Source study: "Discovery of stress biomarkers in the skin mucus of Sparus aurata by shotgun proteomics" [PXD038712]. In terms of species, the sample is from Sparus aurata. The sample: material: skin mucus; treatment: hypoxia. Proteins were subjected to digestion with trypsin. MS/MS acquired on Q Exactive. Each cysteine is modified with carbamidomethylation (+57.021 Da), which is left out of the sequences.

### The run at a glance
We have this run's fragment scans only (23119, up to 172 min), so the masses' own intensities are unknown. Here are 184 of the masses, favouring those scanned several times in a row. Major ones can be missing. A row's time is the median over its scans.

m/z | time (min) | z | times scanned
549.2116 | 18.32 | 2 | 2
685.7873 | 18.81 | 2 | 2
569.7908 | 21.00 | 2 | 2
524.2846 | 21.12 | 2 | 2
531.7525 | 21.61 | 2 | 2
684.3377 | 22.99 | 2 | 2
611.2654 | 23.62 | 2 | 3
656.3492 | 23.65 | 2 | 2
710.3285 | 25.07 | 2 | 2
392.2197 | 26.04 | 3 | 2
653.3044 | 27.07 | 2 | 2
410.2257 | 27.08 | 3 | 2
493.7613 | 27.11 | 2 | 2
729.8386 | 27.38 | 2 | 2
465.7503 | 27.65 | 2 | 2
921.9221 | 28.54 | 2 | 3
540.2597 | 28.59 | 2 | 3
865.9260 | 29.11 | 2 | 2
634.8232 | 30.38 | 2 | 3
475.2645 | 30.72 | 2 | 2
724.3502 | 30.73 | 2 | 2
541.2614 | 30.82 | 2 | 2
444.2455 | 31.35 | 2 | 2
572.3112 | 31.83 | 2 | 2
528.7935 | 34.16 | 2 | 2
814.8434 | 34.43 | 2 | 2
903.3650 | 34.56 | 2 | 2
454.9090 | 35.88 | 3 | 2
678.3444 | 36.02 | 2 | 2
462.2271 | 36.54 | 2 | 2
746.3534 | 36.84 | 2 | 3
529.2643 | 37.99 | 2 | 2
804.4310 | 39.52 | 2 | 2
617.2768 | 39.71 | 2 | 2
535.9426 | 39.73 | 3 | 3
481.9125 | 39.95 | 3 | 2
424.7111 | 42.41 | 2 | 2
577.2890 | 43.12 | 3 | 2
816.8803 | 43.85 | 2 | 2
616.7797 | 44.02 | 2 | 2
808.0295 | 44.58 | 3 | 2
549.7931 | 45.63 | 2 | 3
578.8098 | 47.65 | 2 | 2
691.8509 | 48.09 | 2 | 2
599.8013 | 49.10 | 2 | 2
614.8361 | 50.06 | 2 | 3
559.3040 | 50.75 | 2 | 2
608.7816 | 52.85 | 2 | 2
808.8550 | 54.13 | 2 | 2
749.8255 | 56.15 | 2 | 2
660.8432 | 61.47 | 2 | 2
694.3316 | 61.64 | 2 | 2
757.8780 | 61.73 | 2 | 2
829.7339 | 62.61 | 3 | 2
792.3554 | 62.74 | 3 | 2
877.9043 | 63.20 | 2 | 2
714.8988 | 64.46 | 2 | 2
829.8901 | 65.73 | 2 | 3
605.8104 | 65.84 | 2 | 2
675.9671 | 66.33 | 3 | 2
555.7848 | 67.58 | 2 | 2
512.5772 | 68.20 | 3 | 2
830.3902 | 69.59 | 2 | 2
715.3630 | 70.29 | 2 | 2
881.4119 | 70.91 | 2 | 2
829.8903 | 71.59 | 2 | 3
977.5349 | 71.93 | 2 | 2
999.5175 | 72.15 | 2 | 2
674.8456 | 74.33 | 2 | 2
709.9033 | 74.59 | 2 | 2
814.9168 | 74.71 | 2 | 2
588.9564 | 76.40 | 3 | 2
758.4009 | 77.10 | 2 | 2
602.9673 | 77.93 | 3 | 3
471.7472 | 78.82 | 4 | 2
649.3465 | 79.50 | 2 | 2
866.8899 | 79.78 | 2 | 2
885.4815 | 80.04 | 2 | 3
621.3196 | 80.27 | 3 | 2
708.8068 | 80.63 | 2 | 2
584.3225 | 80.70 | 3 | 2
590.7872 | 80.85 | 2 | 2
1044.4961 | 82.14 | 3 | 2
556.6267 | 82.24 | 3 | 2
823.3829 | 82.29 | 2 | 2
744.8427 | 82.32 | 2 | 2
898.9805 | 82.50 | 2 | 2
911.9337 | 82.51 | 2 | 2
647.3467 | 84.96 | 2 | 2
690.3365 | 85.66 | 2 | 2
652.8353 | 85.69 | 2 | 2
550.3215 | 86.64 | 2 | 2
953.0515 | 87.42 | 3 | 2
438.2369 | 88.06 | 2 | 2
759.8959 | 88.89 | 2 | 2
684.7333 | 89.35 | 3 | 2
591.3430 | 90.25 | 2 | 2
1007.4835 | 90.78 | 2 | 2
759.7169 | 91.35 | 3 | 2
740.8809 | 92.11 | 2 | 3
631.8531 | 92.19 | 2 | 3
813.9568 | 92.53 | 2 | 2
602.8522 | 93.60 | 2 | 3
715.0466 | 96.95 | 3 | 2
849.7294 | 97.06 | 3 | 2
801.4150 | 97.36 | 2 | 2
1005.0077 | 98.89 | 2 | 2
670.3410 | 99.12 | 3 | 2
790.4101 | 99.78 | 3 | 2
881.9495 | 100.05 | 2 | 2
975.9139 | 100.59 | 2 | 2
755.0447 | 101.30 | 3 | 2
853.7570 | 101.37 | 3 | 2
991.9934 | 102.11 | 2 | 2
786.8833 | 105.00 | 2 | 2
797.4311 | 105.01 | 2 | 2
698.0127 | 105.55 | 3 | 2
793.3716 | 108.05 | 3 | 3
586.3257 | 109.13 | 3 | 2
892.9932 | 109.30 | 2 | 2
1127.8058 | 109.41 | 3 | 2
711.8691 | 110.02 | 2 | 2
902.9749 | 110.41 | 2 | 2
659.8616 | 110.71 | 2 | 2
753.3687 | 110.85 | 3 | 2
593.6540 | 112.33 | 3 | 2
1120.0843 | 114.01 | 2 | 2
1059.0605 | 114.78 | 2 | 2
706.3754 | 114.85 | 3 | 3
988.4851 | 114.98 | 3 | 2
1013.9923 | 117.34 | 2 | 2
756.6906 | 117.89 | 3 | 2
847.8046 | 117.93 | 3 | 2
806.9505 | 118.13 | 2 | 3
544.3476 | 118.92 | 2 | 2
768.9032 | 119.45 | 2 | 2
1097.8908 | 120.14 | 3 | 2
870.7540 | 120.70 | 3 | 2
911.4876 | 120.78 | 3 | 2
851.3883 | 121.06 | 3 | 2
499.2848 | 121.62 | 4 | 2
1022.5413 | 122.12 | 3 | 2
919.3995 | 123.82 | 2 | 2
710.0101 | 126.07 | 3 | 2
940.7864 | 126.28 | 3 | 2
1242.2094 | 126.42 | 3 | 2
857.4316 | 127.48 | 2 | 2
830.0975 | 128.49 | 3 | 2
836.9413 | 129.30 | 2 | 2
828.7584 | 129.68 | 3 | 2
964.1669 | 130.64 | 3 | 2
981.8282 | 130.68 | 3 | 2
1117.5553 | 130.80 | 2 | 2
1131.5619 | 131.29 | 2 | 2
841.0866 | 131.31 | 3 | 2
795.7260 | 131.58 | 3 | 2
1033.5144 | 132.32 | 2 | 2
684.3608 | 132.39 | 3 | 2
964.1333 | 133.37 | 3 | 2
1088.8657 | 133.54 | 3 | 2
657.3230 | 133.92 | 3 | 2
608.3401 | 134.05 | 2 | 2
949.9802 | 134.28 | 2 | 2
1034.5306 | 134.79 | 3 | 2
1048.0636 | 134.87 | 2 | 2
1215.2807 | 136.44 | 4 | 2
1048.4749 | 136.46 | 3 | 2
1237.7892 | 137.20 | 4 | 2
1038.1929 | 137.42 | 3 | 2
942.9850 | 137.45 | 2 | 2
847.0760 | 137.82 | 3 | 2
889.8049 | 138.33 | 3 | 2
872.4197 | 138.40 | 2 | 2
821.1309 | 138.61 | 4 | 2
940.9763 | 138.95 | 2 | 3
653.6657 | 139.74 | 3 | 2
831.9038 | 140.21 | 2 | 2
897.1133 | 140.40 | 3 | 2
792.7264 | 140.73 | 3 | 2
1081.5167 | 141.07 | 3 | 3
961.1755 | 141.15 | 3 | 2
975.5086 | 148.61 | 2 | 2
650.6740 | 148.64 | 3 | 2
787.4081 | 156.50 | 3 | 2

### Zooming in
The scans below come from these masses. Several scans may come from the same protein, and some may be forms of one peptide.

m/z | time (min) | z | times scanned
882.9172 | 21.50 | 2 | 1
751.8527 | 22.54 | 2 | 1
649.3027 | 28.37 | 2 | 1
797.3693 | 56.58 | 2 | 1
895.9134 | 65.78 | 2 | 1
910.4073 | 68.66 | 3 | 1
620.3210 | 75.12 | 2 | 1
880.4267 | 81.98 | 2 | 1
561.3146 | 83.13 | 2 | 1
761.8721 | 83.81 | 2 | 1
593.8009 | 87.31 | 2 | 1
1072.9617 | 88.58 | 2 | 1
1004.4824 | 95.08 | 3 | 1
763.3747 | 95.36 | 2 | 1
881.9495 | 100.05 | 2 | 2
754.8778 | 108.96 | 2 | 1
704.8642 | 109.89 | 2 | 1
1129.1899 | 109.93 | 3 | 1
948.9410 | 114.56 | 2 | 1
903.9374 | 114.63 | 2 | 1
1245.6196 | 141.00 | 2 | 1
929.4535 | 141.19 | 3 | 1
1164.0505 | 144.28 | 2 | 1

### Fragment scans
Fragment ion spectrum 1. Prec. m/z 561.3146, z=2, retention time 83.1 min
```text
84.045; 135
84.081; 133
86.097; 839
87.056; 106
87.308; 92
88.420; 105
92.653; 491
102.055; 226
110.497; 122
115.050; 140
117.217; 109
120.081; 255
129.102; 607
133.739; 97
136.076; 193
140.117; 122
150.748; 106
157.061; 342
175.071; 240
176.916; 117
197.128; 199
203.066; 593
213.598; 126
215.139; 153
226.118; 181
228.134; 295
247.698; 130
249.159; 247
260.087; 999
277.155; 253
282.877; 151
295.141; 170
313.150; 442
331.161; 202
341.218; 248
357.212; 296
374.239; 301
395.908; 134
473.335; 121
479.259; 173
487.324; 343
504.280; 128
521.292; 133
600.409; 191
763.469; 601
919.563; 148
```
Peaks accounted for:
374.239	y(3) +NLK
487.324	y(4) +I
600.409	y(5) +I
763.469	y(6) +Y
919.563	y(8) +GV
203.066	b(2) +SD
260.087	b(3) +G
129.102	y(1)-H2O
357.212	y(3)-NH3
175.071	a(2)
228.134	internal IN
249.159	internal YI-CO
277.155	internal YI
341.218	internal IIN
504.280	internal YIIN
84.081	immonium K-NH3
86.097	immonium L/I
87.056	immonium N
136.076	immonium Y
Sequence: SDGVYIINLK, 0.99
From: Small ribosomal subunit protein uS2 (rpsa, Q4QY71)

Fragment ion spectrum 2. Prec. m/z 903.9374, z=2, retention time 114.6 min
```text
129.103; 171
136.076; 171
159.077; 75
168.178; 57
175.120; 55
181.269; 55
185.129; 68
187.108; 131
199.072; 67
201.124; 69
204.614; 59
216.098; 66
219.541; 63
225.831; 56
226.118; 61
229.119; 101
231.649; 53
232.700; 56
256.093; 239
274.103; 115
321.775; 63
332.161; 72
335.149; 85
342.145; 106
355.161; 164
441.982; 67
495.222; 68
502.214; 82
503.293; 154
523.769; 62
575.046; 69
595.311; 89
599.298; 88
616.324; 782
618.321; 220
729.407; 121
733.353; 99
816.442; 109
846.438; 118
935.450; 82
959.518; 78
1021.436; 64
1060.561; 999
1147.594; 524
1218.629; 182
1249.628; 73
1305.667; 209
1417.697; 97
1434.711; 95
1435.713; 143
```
Peaks accounted for:
175.120	y(1) +R
335.149	y(2) +C
616.324	y(5) +PAI
729.407	y(6) +I
816.442	y(7) +S
1060.561	y(9) +PF
1147.594	y(10) +S
1218.629	y(11) +A
1305.667	y(12) +S
1434.711	y(13) +E
274.103	b(3) +DAS
502.214	b(5) +VE
599.298	y(5)-NH3
256.093	b(3)-H2O
355.161	b(4)-H2O
159.077	a(2)
185.129	internal AI
187.108	internal SV
201.124	internal SI
229.119	internal VE
332.161	internal SPF
1435.713	y(13) 13C
Sequence: DASVESASPFSIPAICR, 0.99
From: Fatty acid synthase (FASN, A0A671VHI6)

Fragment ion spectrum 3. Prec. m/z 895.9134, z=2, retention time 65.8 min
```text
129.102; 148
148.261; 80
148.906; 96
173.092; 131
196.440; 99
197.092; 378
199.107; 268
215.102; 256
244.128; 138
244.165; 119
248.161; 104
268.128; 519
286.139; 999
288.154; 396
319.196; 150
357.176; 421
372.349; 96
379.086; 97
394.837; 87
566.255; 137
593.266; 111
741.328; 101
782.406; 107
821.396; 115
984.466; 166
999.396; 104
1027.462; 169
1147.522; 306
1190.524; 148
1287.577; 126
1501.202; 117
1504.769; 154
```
Peaks accounted for: -
Sequence: no confident match

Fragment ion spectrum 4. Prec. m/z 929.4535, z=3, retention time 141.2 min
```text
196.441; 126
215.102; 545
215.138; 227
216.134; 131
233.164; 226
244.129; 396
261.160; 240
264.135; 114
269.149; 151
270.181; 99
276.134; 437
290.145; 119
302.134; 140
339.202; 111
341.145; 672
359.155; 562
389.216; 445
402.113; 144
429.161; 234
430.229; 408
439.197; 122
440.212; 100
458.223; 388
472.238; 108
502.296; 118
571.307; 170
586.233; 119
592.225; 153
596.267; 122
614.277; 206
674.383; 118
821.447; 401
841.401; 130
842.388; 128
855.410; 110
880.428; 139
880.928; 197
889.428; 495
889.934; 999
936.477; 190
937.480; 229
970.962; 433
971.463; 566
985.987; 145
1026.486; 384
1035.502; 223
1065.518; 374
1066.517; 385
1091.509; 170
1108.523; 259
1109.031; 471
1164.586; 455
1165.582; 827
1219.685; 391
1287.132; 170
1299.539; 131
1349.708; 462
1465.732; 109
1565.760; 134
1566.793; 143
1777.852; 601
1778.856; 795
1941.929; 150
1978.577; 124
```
Peaks accounted for:
290.145	y(2) +DR
389.216	y(3) +V
502.296	y(4) +L
674.383	y(6) +TA
821.447	y(7) +F
936.477	y(8) +D
1065.518	y(9) +E
1164.586	y(10) +V
1349.708	y(12) +GK
1777.852	y(16)
889.428	y(16)++
970.962	y(17)++ +Y
1108.523	y(19)++ +FQ
215.102	b(2) +DV
302.134	b(3) +S
359.155	b(4) +G
458.223	b(5) +V
571.307	b(6) +L
880.428	y(16)-H2O++
1026.486	y(18)-NH3++
341.145	b(4)-H2O
440.212	b(5)-H2O
430.229	a(5)
233.164	internal LF-CO
244.129	internal VSG
261.160	internal LF
270.181	internal GVL
276.134	internal FQ
429.161	internal PDTD
439.197	internal FQY
472.238	internal KVED
614.277	internal PDTDGK
880.928	y(16)-H2O++ 13C
889.934	y(16)++ 13C
971.463	y(17)++ 13C
1066.517	y(9) 13C
1109.031	y(19)++ 13C
1778.856	y(16) 13C
Sequence: DVSGVLFQYPDTDGKVEDFTALVDR, 0.99
From: Glycine cleavage system P protein (GLDC, A0A671UM37)

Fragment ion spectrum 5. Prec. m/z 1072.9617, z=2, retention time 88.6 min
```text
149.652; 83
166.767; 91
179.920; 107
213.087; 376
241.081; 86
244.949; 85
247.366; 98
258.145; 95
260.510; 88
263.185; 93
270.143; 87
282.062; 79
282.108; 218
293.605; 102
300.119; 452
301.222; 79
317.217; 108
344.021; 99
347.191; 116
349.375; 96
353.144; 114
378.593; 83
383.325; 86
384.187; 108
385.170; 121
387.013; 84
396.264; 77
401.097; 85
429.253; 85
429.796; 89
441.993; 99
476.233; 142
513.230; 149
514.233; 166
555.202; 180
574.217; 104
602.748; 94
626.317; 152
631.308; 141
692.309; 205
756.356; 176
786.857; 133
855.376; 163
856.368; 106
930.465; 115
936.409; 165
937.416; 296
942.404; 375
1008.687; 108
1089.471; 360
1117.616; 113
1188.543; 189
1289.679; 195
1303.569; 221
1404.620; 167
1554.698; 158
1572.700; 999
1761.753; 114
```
Peaks accounted for:
347.191	y(3) +AEK
476.233	y(4) +E
692.309	y(6) +SE
855.376	y(7) +Y
942.404	y(8) +S
1089.471	y(9) +F
1188.543	y(10) +V
1303.569	y(11) +D
1404.620	y(12) +T
1572.700	y(14) +PA
786.857	y(14)++
936.409	y(17)++ +PDS
258.145	y(2)-H2O
1554.698	y(14)-H2O
353.144	b(4)-H2O
555.202	b(6)-H2O
213.087	internal PD
270.143	internal PAT
282.108	internal SPD-H2O
300.119	internal SPD
385.170	internal PATD
631.308	internal PATDVF
Sequence: EGSPDSPATDVFSYSEEAEK, 0.99
From: 26S proteasome non-ATPase regulatory subunit 12 (PSMD12, A0A2R2YUM9)

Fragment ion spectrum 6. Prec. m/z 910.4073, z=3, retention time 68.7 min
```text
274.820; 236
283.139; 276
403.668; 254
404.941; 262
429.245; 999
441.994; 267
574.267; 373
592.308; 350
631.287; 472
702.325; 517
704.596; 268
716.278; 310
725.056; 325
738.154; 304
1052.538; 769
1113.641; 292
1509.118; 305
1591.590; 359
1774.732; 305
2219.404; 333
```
Peaks accounted for:
429.245	y(4)
592.308	y(5) +Y
1052.538	y(9)
1774.732	b(18)
716.278	b(15)-H2O++
283.139	internal PGQ
Sequence: MGGEAM[+15.9949]SHLNSSSGSVEPSLYYPGQK, 0.40; alternatively M[+15.9949]GGEAMSHLNSSSGSVEPSLYYPGQK, 0.20
The fragments leave the site open.
From: Far upstream element-binding protein 3-like (LOC115581238, A0A671TP45), if the peptide is right

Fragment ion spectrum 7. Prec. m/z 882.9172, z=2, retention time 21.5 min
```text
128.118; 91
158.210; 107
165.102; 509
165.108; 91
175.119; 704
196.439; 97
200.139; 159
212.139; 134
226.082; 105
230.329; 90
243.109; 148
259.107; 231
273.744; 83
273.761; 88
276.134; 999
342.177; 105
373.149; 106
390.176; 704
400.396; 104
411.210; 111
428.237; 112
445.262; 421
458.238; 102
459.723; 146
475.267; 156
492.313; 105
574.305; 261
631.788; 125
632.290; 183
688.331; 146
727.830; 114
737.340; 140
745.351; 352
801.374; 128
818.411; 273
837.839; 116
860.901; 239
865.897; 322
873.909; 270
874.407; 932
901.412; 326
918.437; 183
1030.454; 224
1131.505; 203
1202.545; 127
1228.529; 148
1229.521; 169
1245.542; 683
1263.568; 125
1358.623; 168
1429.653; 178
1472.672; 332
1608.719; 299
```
Peaks accounted for:
175.119	y(1) +R
445.262	y(3) +NR
574.305	y(4) +E
918.437	y(7) +NTE
459.723	y(7)++
631.788	y(10)++ +NTE
688.331	y(11)++ +I
745.351	y(12)++ +N
276.134	b(2) +FQ
390.176	b(3) +N
428.237	y(3)-NH3
901.412	y(7)-NH3
1030.454	y(8)-NH3
1131.505	y(9)-NH3
1245.542	y(10)-NH3
1358.623	y(11)-NH3
1472.672	y(12)-NH3
259.107	b(2)-NH3
373.149	b(3)-NH3
873.909	parent-H2O++
874.407	parent-NH3++
243.109	internal QN
342.177	internal NIN
632.290	y(10)++ 13C
Sequence: FQNINTENTEENRR, 0.99
From: Fructose-bisphosphate aldolase (ALDOA, A0A671VEZ0)

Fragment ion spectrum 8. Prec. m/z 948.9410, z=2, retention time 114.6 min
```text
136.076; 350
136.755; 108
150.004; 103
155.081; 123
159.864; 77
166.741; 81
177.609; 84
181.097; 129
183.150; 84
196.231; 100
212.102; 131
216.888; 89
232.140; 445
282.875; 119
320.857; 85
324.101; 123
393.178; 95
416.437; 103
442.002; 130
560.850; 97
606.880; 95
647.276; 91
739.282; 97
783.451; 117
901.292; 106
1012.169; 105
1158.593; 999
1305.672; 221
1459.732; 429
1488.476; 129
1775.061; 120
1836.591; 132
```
Peaks accounted for:
232.140	y(2) +GR
1158.593	y(11)
1305.672	y(12) +F
1459.732	y(14) +PG
324.101	b(2) +YC
739.282	b(6)
155.081	internal PG
212.102	internal NP
136.076	immonium Y
Sequence: YCNPGFPIGCLVTADGR, 0.90
From: Transmembrane 9 superfamily member (tm9sf5, A0A671UV79)

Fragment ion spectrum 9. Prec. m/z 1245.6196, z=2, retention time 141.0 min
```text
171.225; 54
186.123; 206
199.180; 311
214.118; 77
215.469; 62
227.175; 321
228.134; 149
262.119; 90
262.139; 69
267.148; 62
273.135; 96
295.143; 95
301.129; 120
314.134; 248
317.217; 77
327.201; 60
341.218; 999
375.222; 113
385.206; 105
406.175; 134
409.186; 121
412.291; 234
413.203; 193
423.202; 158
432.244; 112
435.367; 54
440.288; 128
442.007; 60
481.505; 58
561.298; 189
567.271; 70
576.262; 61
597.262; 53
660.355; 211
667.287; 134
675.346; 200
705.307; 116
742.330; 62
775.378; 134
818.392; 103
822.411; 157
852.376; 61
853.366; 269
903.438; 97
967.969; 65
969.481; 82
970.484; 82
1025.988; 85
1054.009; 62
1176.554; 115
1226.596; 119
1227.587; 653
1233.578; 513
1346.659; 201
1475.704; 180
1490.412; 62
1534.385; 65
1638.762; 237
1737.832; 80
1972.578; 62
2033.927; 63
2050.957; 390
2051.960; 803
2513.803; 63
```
Peaks accounted for:
317.217	y(3) +GLK
432.244	y(4) +D
660.355	y(6) +VE
775.378	y(7) +D
903.438	y(8) +Q
1176.554	y(10) +CI
1233.578	y(11) +G
1346.659	y(12) +L
1475.704	y(13) +E
1638.762	y(14) +Y
1737.832	y(15) +V
2050.957	y(18) +PTD
1025.988	y(18)++
227.175	b(2) +II
341.218	b(3) +N
440.288	b(4) +V
2033.927	y(18)-NH3
199.180	a(2)
412.291	a(4)
186.123	internal NV-CO
214.118	internal NV
228.134	internal IN
314.134	internal PTD
327.201	internal INV
413.203	internal VPTD
576.262	internal PTDVY
705.307	internal PTDVYE
2051.960	y(18) 13C
Sequence: IINVPTDVYELGCIQDVEDGLK, 0.99
From: acetyl-CoA carboxylase (ACACA, A0A671UZ66)

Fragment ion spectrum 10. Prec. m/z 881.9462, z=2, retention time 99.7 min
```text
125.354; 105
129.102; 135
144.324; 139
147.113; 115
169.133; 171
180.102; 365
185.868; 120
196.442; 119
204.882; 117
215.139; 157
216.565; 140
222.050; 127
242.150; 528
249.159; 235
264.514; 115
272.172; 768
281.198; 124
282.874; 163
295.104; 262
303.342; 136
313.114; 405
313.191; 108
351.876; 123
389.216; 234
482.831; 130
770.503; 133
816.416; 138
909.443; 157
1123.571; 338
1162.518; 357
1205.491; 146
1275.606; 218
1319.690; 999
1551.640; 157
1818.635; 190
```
Peaks accounted for:
147.113	y(1) +K
816.416	y(8)
1162.518	y(12)
1275.606	y(13) +L
242.150	b(2) +LQ
389.216	b(3) +F
129.102	y(1)-H2O
Sequence: LQFVLSDGSGPEADLSK, 0.90
From: Eukaryotic translation initiation factor 4 gamma 3 (EIF4G3, A0A671YG19)

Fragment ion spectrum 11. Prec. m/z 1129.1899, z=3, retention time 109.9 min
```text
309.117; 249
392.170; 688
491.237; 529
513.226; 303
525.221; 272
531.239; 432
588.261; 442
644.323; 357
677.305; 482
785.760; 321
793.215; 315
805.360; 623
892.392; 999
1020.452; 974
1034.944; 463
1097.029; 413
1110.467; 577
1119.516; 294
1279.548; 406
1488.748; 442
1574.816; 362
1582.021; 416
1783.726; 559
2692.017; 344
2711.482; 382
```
Peaks accounted for:
392.170	y(3) +CGR
491.237	y(4) +V
677.305	y(6) +GE
805.360	y(7) +Q
892.392	y(8) +S
1020.452	y(9) +Q
1119.516	y(10) +V
1279.548	y(11) +C
1783.726	y(16)
531.239	b(6)
644.323	b(7) +I
513.226	b(6)-H2O
Sequence: TSAAEAILGQTEFPSVSNSSECVQSQGEVCGR, 0.90
From: AIG1-type G domain-containing protein (A0A671UBE0)

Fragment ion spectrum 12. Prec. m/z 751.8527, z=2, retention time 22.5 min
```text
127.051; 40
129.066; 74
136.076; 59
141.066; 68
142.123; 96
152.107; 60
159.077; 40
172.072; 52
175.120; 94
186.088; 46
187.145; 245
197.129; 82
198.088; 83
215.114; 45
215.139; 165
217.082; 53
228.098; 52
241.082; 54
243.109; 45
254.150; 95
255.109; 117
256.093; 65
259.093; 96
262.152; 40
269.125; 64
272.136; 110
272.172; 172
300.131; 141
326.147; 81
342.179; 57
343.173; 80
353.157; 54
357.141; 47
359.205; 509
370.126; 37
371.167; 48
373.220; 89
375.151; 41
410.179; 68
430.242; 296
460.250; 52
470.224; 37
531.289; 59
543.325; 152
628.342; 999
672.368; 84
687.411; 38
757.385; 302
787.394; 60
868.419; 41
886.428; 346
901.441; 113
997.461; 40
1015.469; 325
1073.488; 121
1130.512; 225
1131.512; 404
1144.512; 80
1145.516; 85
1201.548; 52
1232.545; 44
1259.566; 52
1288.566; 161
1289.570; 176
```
Peaks accounted for:
175.120	y(1) +R
272.172	y(2) +P
373.220	y(3) +T
460.250	y(4) +S
531.289	y(5) +A
628.342	y(6) +P
757.385	y(7) +E
886.428	y(8) +E
1015.469	y(9) +E
1144.512	y(10) +E
1288.566	y(12) +GS
215.139	b(2) +LT
868.419	y(8)-H2O
997.461	y(9)-H2O
197.129	b(2)-H2O
254.150	b(3)-H2O
470.224	b(5)-H2O
187.145	a(2)
141.066	internal TG-H2O
159.077	internal TG
217.082	internal SE
241.082	internal EE-H2O
259.093	internal EE
375.151	internal TGSE
1145.516	y(10) 13C
1289.570	y(12) 13C
Sequence: LTGSEEEEPASTPR, 0.99
From: Nucleoporin 160 (NUP160, A0A671XY80)
Probably co-isolated: AGGGGAGGDNDELAPSR, charge 2, m/z 750.84; its peaks: b(2) 129.066, b(3) 186.088, b(4) 243.109, y(2) 262.152, b(5) 300.131, y(3) 359.205, b(6) 371.167, y(4) 430.242, y(5) 543.325, y(6) 672.368, y(7) 787.394, y(8) 901.441, y(10) 1073.488, y(11) 1130.512, y(12) 1201.548

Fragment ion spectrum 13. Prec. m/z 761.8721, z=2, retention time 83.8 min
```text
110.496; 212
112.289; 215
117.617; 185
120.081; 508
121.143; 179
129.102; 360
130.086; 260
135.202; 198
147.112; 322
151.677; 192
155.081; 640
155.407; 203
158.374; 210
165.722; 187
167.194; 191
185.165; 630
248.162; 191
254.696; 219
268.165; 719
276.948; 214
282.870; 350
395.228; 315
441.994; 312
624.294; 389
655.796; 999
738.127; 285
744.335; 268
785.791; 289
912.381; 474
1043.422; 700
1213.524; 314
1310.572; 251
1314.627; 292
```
Peaks accounted for:
147.112	y(1) +K
248.162	y(2) +T
395.228	y(3) +F
624.294	y(6) +GGD
912.381	y(8) +CQ
1043.422	y(9) +M
1213.524	y(11) +GL
1310.572	y(12) +P
655.796	y(12)++
129.102	y(1)-H2O
130.086	y(1)-NH3
185.165	a(2)
155.081	internal PG
268.165	internal IPG
120.081	immonium F
Sequence: VIPGLMCQGGDFTK, 0.99
From: Peptidyl-prolyl cis-trans isomerase (A0A671YKH2)

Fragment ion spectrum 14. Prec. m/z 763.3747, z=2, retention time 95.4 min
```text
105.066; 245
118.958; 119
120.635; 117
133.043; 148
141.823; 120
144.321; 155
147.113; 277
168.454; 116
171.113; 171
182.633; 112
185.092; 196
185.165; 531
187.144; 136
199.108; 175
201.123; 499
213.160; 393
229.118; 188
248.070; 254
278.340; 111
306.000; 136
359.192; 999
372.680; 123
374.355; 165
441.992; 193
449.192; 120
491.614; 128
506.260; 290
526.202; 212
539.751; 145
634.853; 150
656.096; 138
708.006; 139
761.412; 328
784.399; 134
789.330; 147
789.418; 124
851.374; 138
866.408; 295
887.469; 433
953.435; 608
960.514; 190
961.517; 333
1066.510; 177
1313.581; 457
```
Peaks accounted for:
147.113	y(1) +K
359.192	y(3) +PD
506.260	y(4) +F
866.408	y(7) +SCI
953.435	y(8) +S
1066.510	y(9) +L
1313.581	y(11) +SC
213.160	b(2) +VL
185.165	a(2)
133.043	immonium C(cam)
Sequence: VLSCLSSCIFPDK, 0.99
From: GDP-L-fucose synthase (GFUS, A0A671VRG1)

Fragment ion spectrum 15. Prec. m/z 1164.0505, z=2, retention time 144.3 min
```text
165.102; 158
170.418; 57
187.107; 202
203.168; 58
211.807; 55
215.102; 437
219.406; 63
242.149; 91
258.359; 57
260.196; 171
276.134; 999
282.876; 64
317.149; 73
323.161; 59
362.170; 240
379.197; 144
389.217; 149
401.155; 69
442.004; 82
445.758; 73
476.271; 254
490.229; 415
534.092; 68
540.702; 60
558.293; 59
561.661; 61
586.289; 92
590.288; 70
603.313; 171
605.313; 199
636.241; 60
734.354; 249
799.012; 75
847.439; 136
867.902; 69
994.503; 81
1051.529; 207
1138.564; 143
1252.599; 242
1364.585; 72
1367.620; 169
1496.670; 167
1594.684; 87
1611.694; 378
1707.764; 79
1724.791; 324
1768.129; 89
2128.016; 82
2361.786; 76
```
Peaks accounted for:
260.196	y(2) +LK
476.271	y(4) +SE
605.313	y(5) +E
734.354	y(6) +E
847.439	y(7) +I
994.503	y(8) +F
1051.529	y(9) +G
1138.564	y(10) +S
1252.599	y(11) +N
1367.620	y(12) +D
1496.670	y(13) +E
1611.694	y(14) +D
1724.791	y(15) +L
215.102	b(2) +DV
362.170	b(3) +F
490.229	b(4) +Q
603.313	b(5) +I
1594.684	y(14)-NH3
1707.764	y(15)-NH3
586.289	b(5)-NH3
187.107	a(2)
242.149	internal QI
276.134	internal FQ
389.217	internal FQI
Sequence: DVFQILDEDNSGFIEESELK, 0.99
From: Parvalbumin (pvalb9, A0A671W391)

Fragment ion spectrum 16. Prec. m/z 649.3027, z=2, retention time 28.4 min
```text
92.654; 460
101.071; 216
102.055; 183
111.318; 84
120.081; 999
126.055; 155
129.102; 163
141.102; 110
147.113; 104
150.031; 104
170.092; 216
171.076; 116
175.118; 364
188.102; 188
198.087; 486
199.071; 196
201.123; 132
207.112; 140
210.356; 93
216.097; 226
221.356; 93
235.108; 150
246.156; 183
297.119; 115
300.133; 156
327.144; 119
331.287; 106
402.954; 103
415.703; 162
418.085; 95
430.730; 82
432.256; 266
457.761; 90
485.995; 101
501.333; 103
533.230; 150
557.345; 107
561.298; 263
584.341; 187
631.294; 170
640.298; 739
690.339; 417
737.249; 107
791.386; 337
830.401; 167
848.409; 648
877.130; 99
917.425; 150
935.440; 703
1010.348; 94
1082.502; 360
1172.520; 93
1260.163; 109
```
Peaks accounted for:
175.118	y(1) +R
246.156	y(2) +A
432.256	y(4) +SV
561.298	y(5) +E
690.339	y(6) +E
791.386	y(7) +T
848.409	y(8) +G
935.440	y(9) +S
1082.502	y(10) +F
216.097	b(2) +QS
830.401	y(8)-H2O
415.703	y(8)-H2O++
917.425	y(9)-H2O
198.087	b(2)-H2O
199.071	b(2)-NH3
101.071	a(1)
188.102	a(2)
640.298	parent-H2O++
207.112	internal SF-CO
235.108	internal SF
102.055	immonium E
120.081	immonium F
Sequence: QSFSGTEESVAR, 0.99
From: Beta/gamma crystallin 'Greek key' domain-containing protein (A0A671WJC7)

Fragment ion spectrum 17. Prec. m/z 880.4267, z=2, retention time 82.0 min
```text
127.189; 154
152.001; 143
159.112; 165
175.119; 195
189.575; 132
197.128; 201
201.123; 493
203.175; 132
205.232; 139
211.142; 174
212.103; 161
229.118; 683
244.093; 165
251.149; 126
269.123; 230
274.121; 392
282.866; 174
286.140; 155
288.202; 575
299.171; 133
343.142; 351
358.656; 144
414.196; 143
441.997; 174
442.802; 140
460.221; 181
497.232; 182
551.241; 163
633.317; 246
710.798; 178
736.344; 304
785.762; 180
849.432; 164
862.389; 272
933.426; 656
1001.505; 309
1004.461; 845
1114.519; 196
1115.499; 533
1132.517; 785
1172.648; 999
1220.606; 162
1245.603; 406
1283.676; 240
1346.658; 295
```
Peaks accounted for:
175.119	y(1) +R
288.202	y(2) +L
633.317	y(5) +TED
862.389	y(7) +ND
933.426	y(8) +A
1004.461	y(9) +A
1132.517	y(10) +Q
1245.603	y(11) +I
1346.658	y(12) +T
229.118	b(2) +DL
286.140	b(3) +G
414.196	b(4) +Q
1114.519	y(10)-H2O
1115.499	y(10)-NH3
497.232	b(5)-H2O
201.123	a(2)
299.171	internal LGQ
Sequence: DLGQTIQAANDTEDLR, 0.99
From: Protein kinase C and casein kinase substrate in neurons 3 (PACSIN3, A0A671VSE8)
Probably co-isolated: ICSVQPILLAQSESSK, charge 2, m/z 880.47; its peaks: b(2) 274.121, b(4) 460.221, y(7) 736.344, y(8) 849.432, y(11) 1172.648

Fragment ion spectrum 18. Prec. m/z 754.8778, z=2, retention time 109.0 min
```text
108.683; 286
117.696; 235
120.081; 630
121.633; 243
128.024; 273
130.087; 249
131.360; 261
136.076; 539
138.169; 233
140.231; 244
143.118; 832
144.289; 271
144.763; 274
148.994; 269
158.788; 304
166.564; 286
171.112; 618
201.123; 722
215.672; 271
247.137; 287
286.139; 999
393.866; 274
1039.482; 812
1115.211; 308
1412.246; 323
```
Peaks accounted for:
1039.482	y(9)
171.112	b(2) +AV
286.139	b(3) +D
130.087	y(1)-NH3
143.118	a(2)
136.076	immonium Y
Sequence: AVDIASGLDDYLEK, 0.60
From: D-arabinitol 2-dehydrogenase [ribulose-forming] (zgc:113054, A0A671XCN7), if the peptide is right

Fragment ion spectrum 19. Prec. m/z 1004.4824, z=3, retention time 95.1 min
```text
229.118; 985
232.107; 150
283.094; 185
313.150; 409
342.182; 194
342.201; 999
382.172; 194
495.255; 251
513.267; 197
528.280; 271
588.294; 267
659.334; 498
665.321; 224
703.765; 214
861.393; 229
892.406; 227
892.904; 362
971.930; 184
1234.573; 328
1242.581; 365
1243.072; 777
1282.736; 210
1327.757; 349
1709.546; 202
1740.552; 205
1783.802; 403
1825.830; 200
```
Peaks accounted for:
588.294	y(5)
659.334	y(6) +A
861.393	y(8) +SD
1783.802	y(17)
892.406	y(17)++
1242.581	y(24)++
229.118	b(2) +DI
342.201	b(3) +L
528.280	b(4) +W
313.150	internal PNT
513.267	internal PNTSL
892.904	y(17)++ 13C
Sequence: DILWPNTSLSTPVQASSSEHSDAPSQEK, 0.90
From: Caspase-8-like (LOC115573378, A0A671WWF6)

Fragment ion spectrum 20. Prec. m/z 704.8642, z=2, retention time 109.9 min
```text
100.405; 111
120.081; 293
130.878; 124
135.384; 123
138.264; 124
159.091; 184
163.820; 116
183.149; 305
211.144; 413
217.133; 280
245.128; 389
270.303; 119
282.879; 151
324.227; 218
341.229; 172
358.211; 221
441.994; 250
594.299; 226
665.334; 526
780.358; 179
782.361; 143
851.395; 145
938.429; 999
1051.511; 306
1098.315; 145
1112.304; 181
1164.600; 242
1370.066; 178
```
Peaks accounted for:
594.299	y(5)
665.334	y(6) +A
780.358	y(7) +D
851.395	y(8) +A
938.429	y(9) +S
1051.511	y(10) +L
1164.600	y(11) +L
245.128	b(2) +FP
358.211	b(3) +L
217.133	a(2)
183.149	internal PL-CO
211.144	internal PL
324.227	internal PLL
120.081	immonium F
Sequence: FPLLSADAFANSR, 0.99
From: a variant or close relative of Fatty acid synthase (FASN, A0A671VHI6)

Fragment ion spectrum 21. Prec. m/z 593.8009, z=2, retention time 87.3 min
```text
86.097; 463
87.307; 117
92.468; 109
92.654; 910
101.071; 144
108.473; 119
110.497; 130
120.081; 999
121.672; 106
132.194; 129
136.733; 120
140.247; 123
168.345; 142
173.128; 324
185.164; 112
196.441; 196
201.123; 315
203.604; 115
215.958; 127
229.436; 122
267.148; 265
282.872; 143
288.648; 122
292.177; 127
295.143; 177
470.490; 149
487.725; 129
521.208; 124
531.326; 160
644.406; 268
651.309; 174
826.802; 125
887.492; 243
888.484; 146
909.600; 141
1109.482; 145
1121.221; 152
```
Peaks accounted for:
651.309	y(6)
295.143	b(2) +FF
267.148	a(2)
86.097	immonium L/I
101.071	immonium Q
120.081	immonium F
Sequence: FFQLCGLSSK, 0.60
From: Parvalbumin (pvalb9, A0A671W391), if the peptide is right

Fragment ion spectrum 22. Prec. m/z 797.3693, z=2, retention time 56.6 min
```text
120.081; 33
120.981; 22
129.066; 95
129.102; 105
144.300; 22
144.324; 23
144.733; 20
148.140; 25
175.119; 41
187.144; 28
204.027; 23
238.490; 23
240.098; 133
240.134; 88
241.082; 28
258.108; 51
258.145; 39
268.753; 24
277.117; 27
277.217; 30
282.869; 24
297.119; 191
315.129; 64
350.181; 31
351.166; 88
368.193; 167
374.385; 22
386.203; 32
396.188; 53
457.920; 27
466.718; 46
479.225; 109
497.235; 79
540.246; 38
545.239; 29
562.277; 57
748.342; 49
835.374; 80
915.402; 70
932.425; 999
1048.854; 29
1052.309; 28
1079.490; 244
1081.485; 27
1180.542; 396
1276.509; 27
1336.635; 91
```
Peaks accounted for:
175.119	y(1) +R
562.277	y(4) +MQQ
748.342	y(6) +GE
835.374	y(7) +S
932.425	y(8) +P
466.718	y(8)++
1079.490	y(9) +F
540.246	y(9)++
1180.542	y(10) +T
1336.635	y(12) +GV
258.108	b(2) +EQ
315.129	b(3) +G
915.402	y(8)-NH3
240.098	b(2)-H2O
241.082	b(2)-NH3
297.119	b(3)-H2O
396.188	b(4)-H2O
497.235	b(5)-H2O
240.134	internal GVT-H2O
258.145	internal GVT
386.203	internal QGVT
120.081	immonium F
Sequence: EQGVTFPSGEMQQR, 0.99
From: Fatty acid synthase (FASN, A0A671VHI6)

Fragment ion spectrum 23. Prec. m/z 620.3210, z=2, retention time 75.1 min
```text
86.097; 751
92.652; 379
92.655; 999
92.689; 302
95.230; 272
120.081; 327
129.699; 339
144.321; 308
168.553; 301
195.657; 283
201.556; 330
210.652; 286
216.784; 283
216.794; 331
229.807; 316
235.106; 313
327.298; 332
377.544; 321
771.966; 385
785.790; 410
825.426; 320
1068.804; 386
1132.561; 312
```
Peaks accounted for: -
Sequence: no reliable match

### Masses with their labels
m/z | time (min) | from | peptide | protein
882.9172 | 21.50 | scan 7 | FQNINTENTEENRR | ALDOA
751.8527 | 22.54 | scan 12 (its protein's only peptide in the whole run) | LTGSEEEEPASTPR | NUP160 (rests on one peptide)
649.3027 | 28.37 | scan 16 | QSFSGTEESVAR | Beta/gamma crystallin 'Greek key' domain-containing protein (A0A671WJC7)
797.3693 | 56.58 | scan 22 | EQGVTFPSGEMQQR | FASN
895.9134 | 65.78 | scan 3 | no label | -
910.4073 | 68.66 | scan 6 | MGGEAM[+15.9949]SHLNSSSGSVEPSLYYPGQK (only a guess) | Far upstream element-binding protein 3-like (A0A671TP45), if the peptide is right
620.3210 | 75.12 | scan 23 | no label | -
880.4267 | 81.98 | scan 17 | DLGQTIQAANDTEDLR | PACSIN3
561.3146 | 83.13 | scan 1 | SDGVYIINLK | rpsa
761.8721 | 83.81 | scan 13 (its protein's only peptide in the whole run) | VIPGLMCQGGDFTK | Peptidyl-prolyl cis-trans isomerase (A0A671YKH2) (rests on one peptide)
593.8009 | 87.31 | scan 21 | FFQLCGLSSK (uncertain) | pvalb9, if the peptide is right
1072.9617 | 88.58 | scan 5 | EGSPDSPATDVFSYSEEAEK | PSMD12
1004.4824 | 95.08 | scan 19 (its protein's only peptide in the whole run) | DILWPNTSLSTPVQASSSEHSDAPSQEK | Caspase-8-like (A0A671WWF6) (rests on one peptide)
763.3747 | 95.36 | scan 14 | VLSCLSSCIFPDK | GFUS
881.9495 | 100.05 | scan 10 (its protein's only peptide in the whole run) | LQFVLSDGSGPEADLSK | EIF4G3 (rests on one peptide)
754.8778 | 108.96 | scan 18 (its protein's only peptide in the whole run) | AVDIASGLDDYLEK (uncertain) | D-arabinitol 2-dehydrogenase [ribulose-forming] (A0A671XCN7), if the peptide is right (rests on one peptide)
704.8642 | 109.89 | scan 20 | FPLLSADAFANSR | a variant or close relative of FASN
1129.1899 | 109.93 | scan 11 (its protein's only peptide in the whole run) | TSAAEAILGQTEFPSVSNSSECVQSQGEVCGR | AIG1-type G domain-containing protein (A0A671UBE0) (rests on one peptide)
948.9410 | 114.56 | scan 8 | YCNPGFPIGCLVTADGR | tm9sf5
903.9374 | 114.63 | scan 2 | DASVESASPFSIPAICR | FASN
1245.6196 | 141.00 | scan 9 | IINVPTDVYELGCIQDVEDGLK | ACACA
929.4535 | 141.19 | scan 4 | DVSGVLFQYPDTDGKVEDFTALVDR | GLDC
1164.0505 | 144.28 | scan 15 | DVFQILDEDNSGFIEESELK | pvalb9

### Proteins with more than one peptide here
- Scans 2, 20 and 22: 3 peptides of Fatty acid synthase (FASN, A0A671VHI6) or of its close relatives.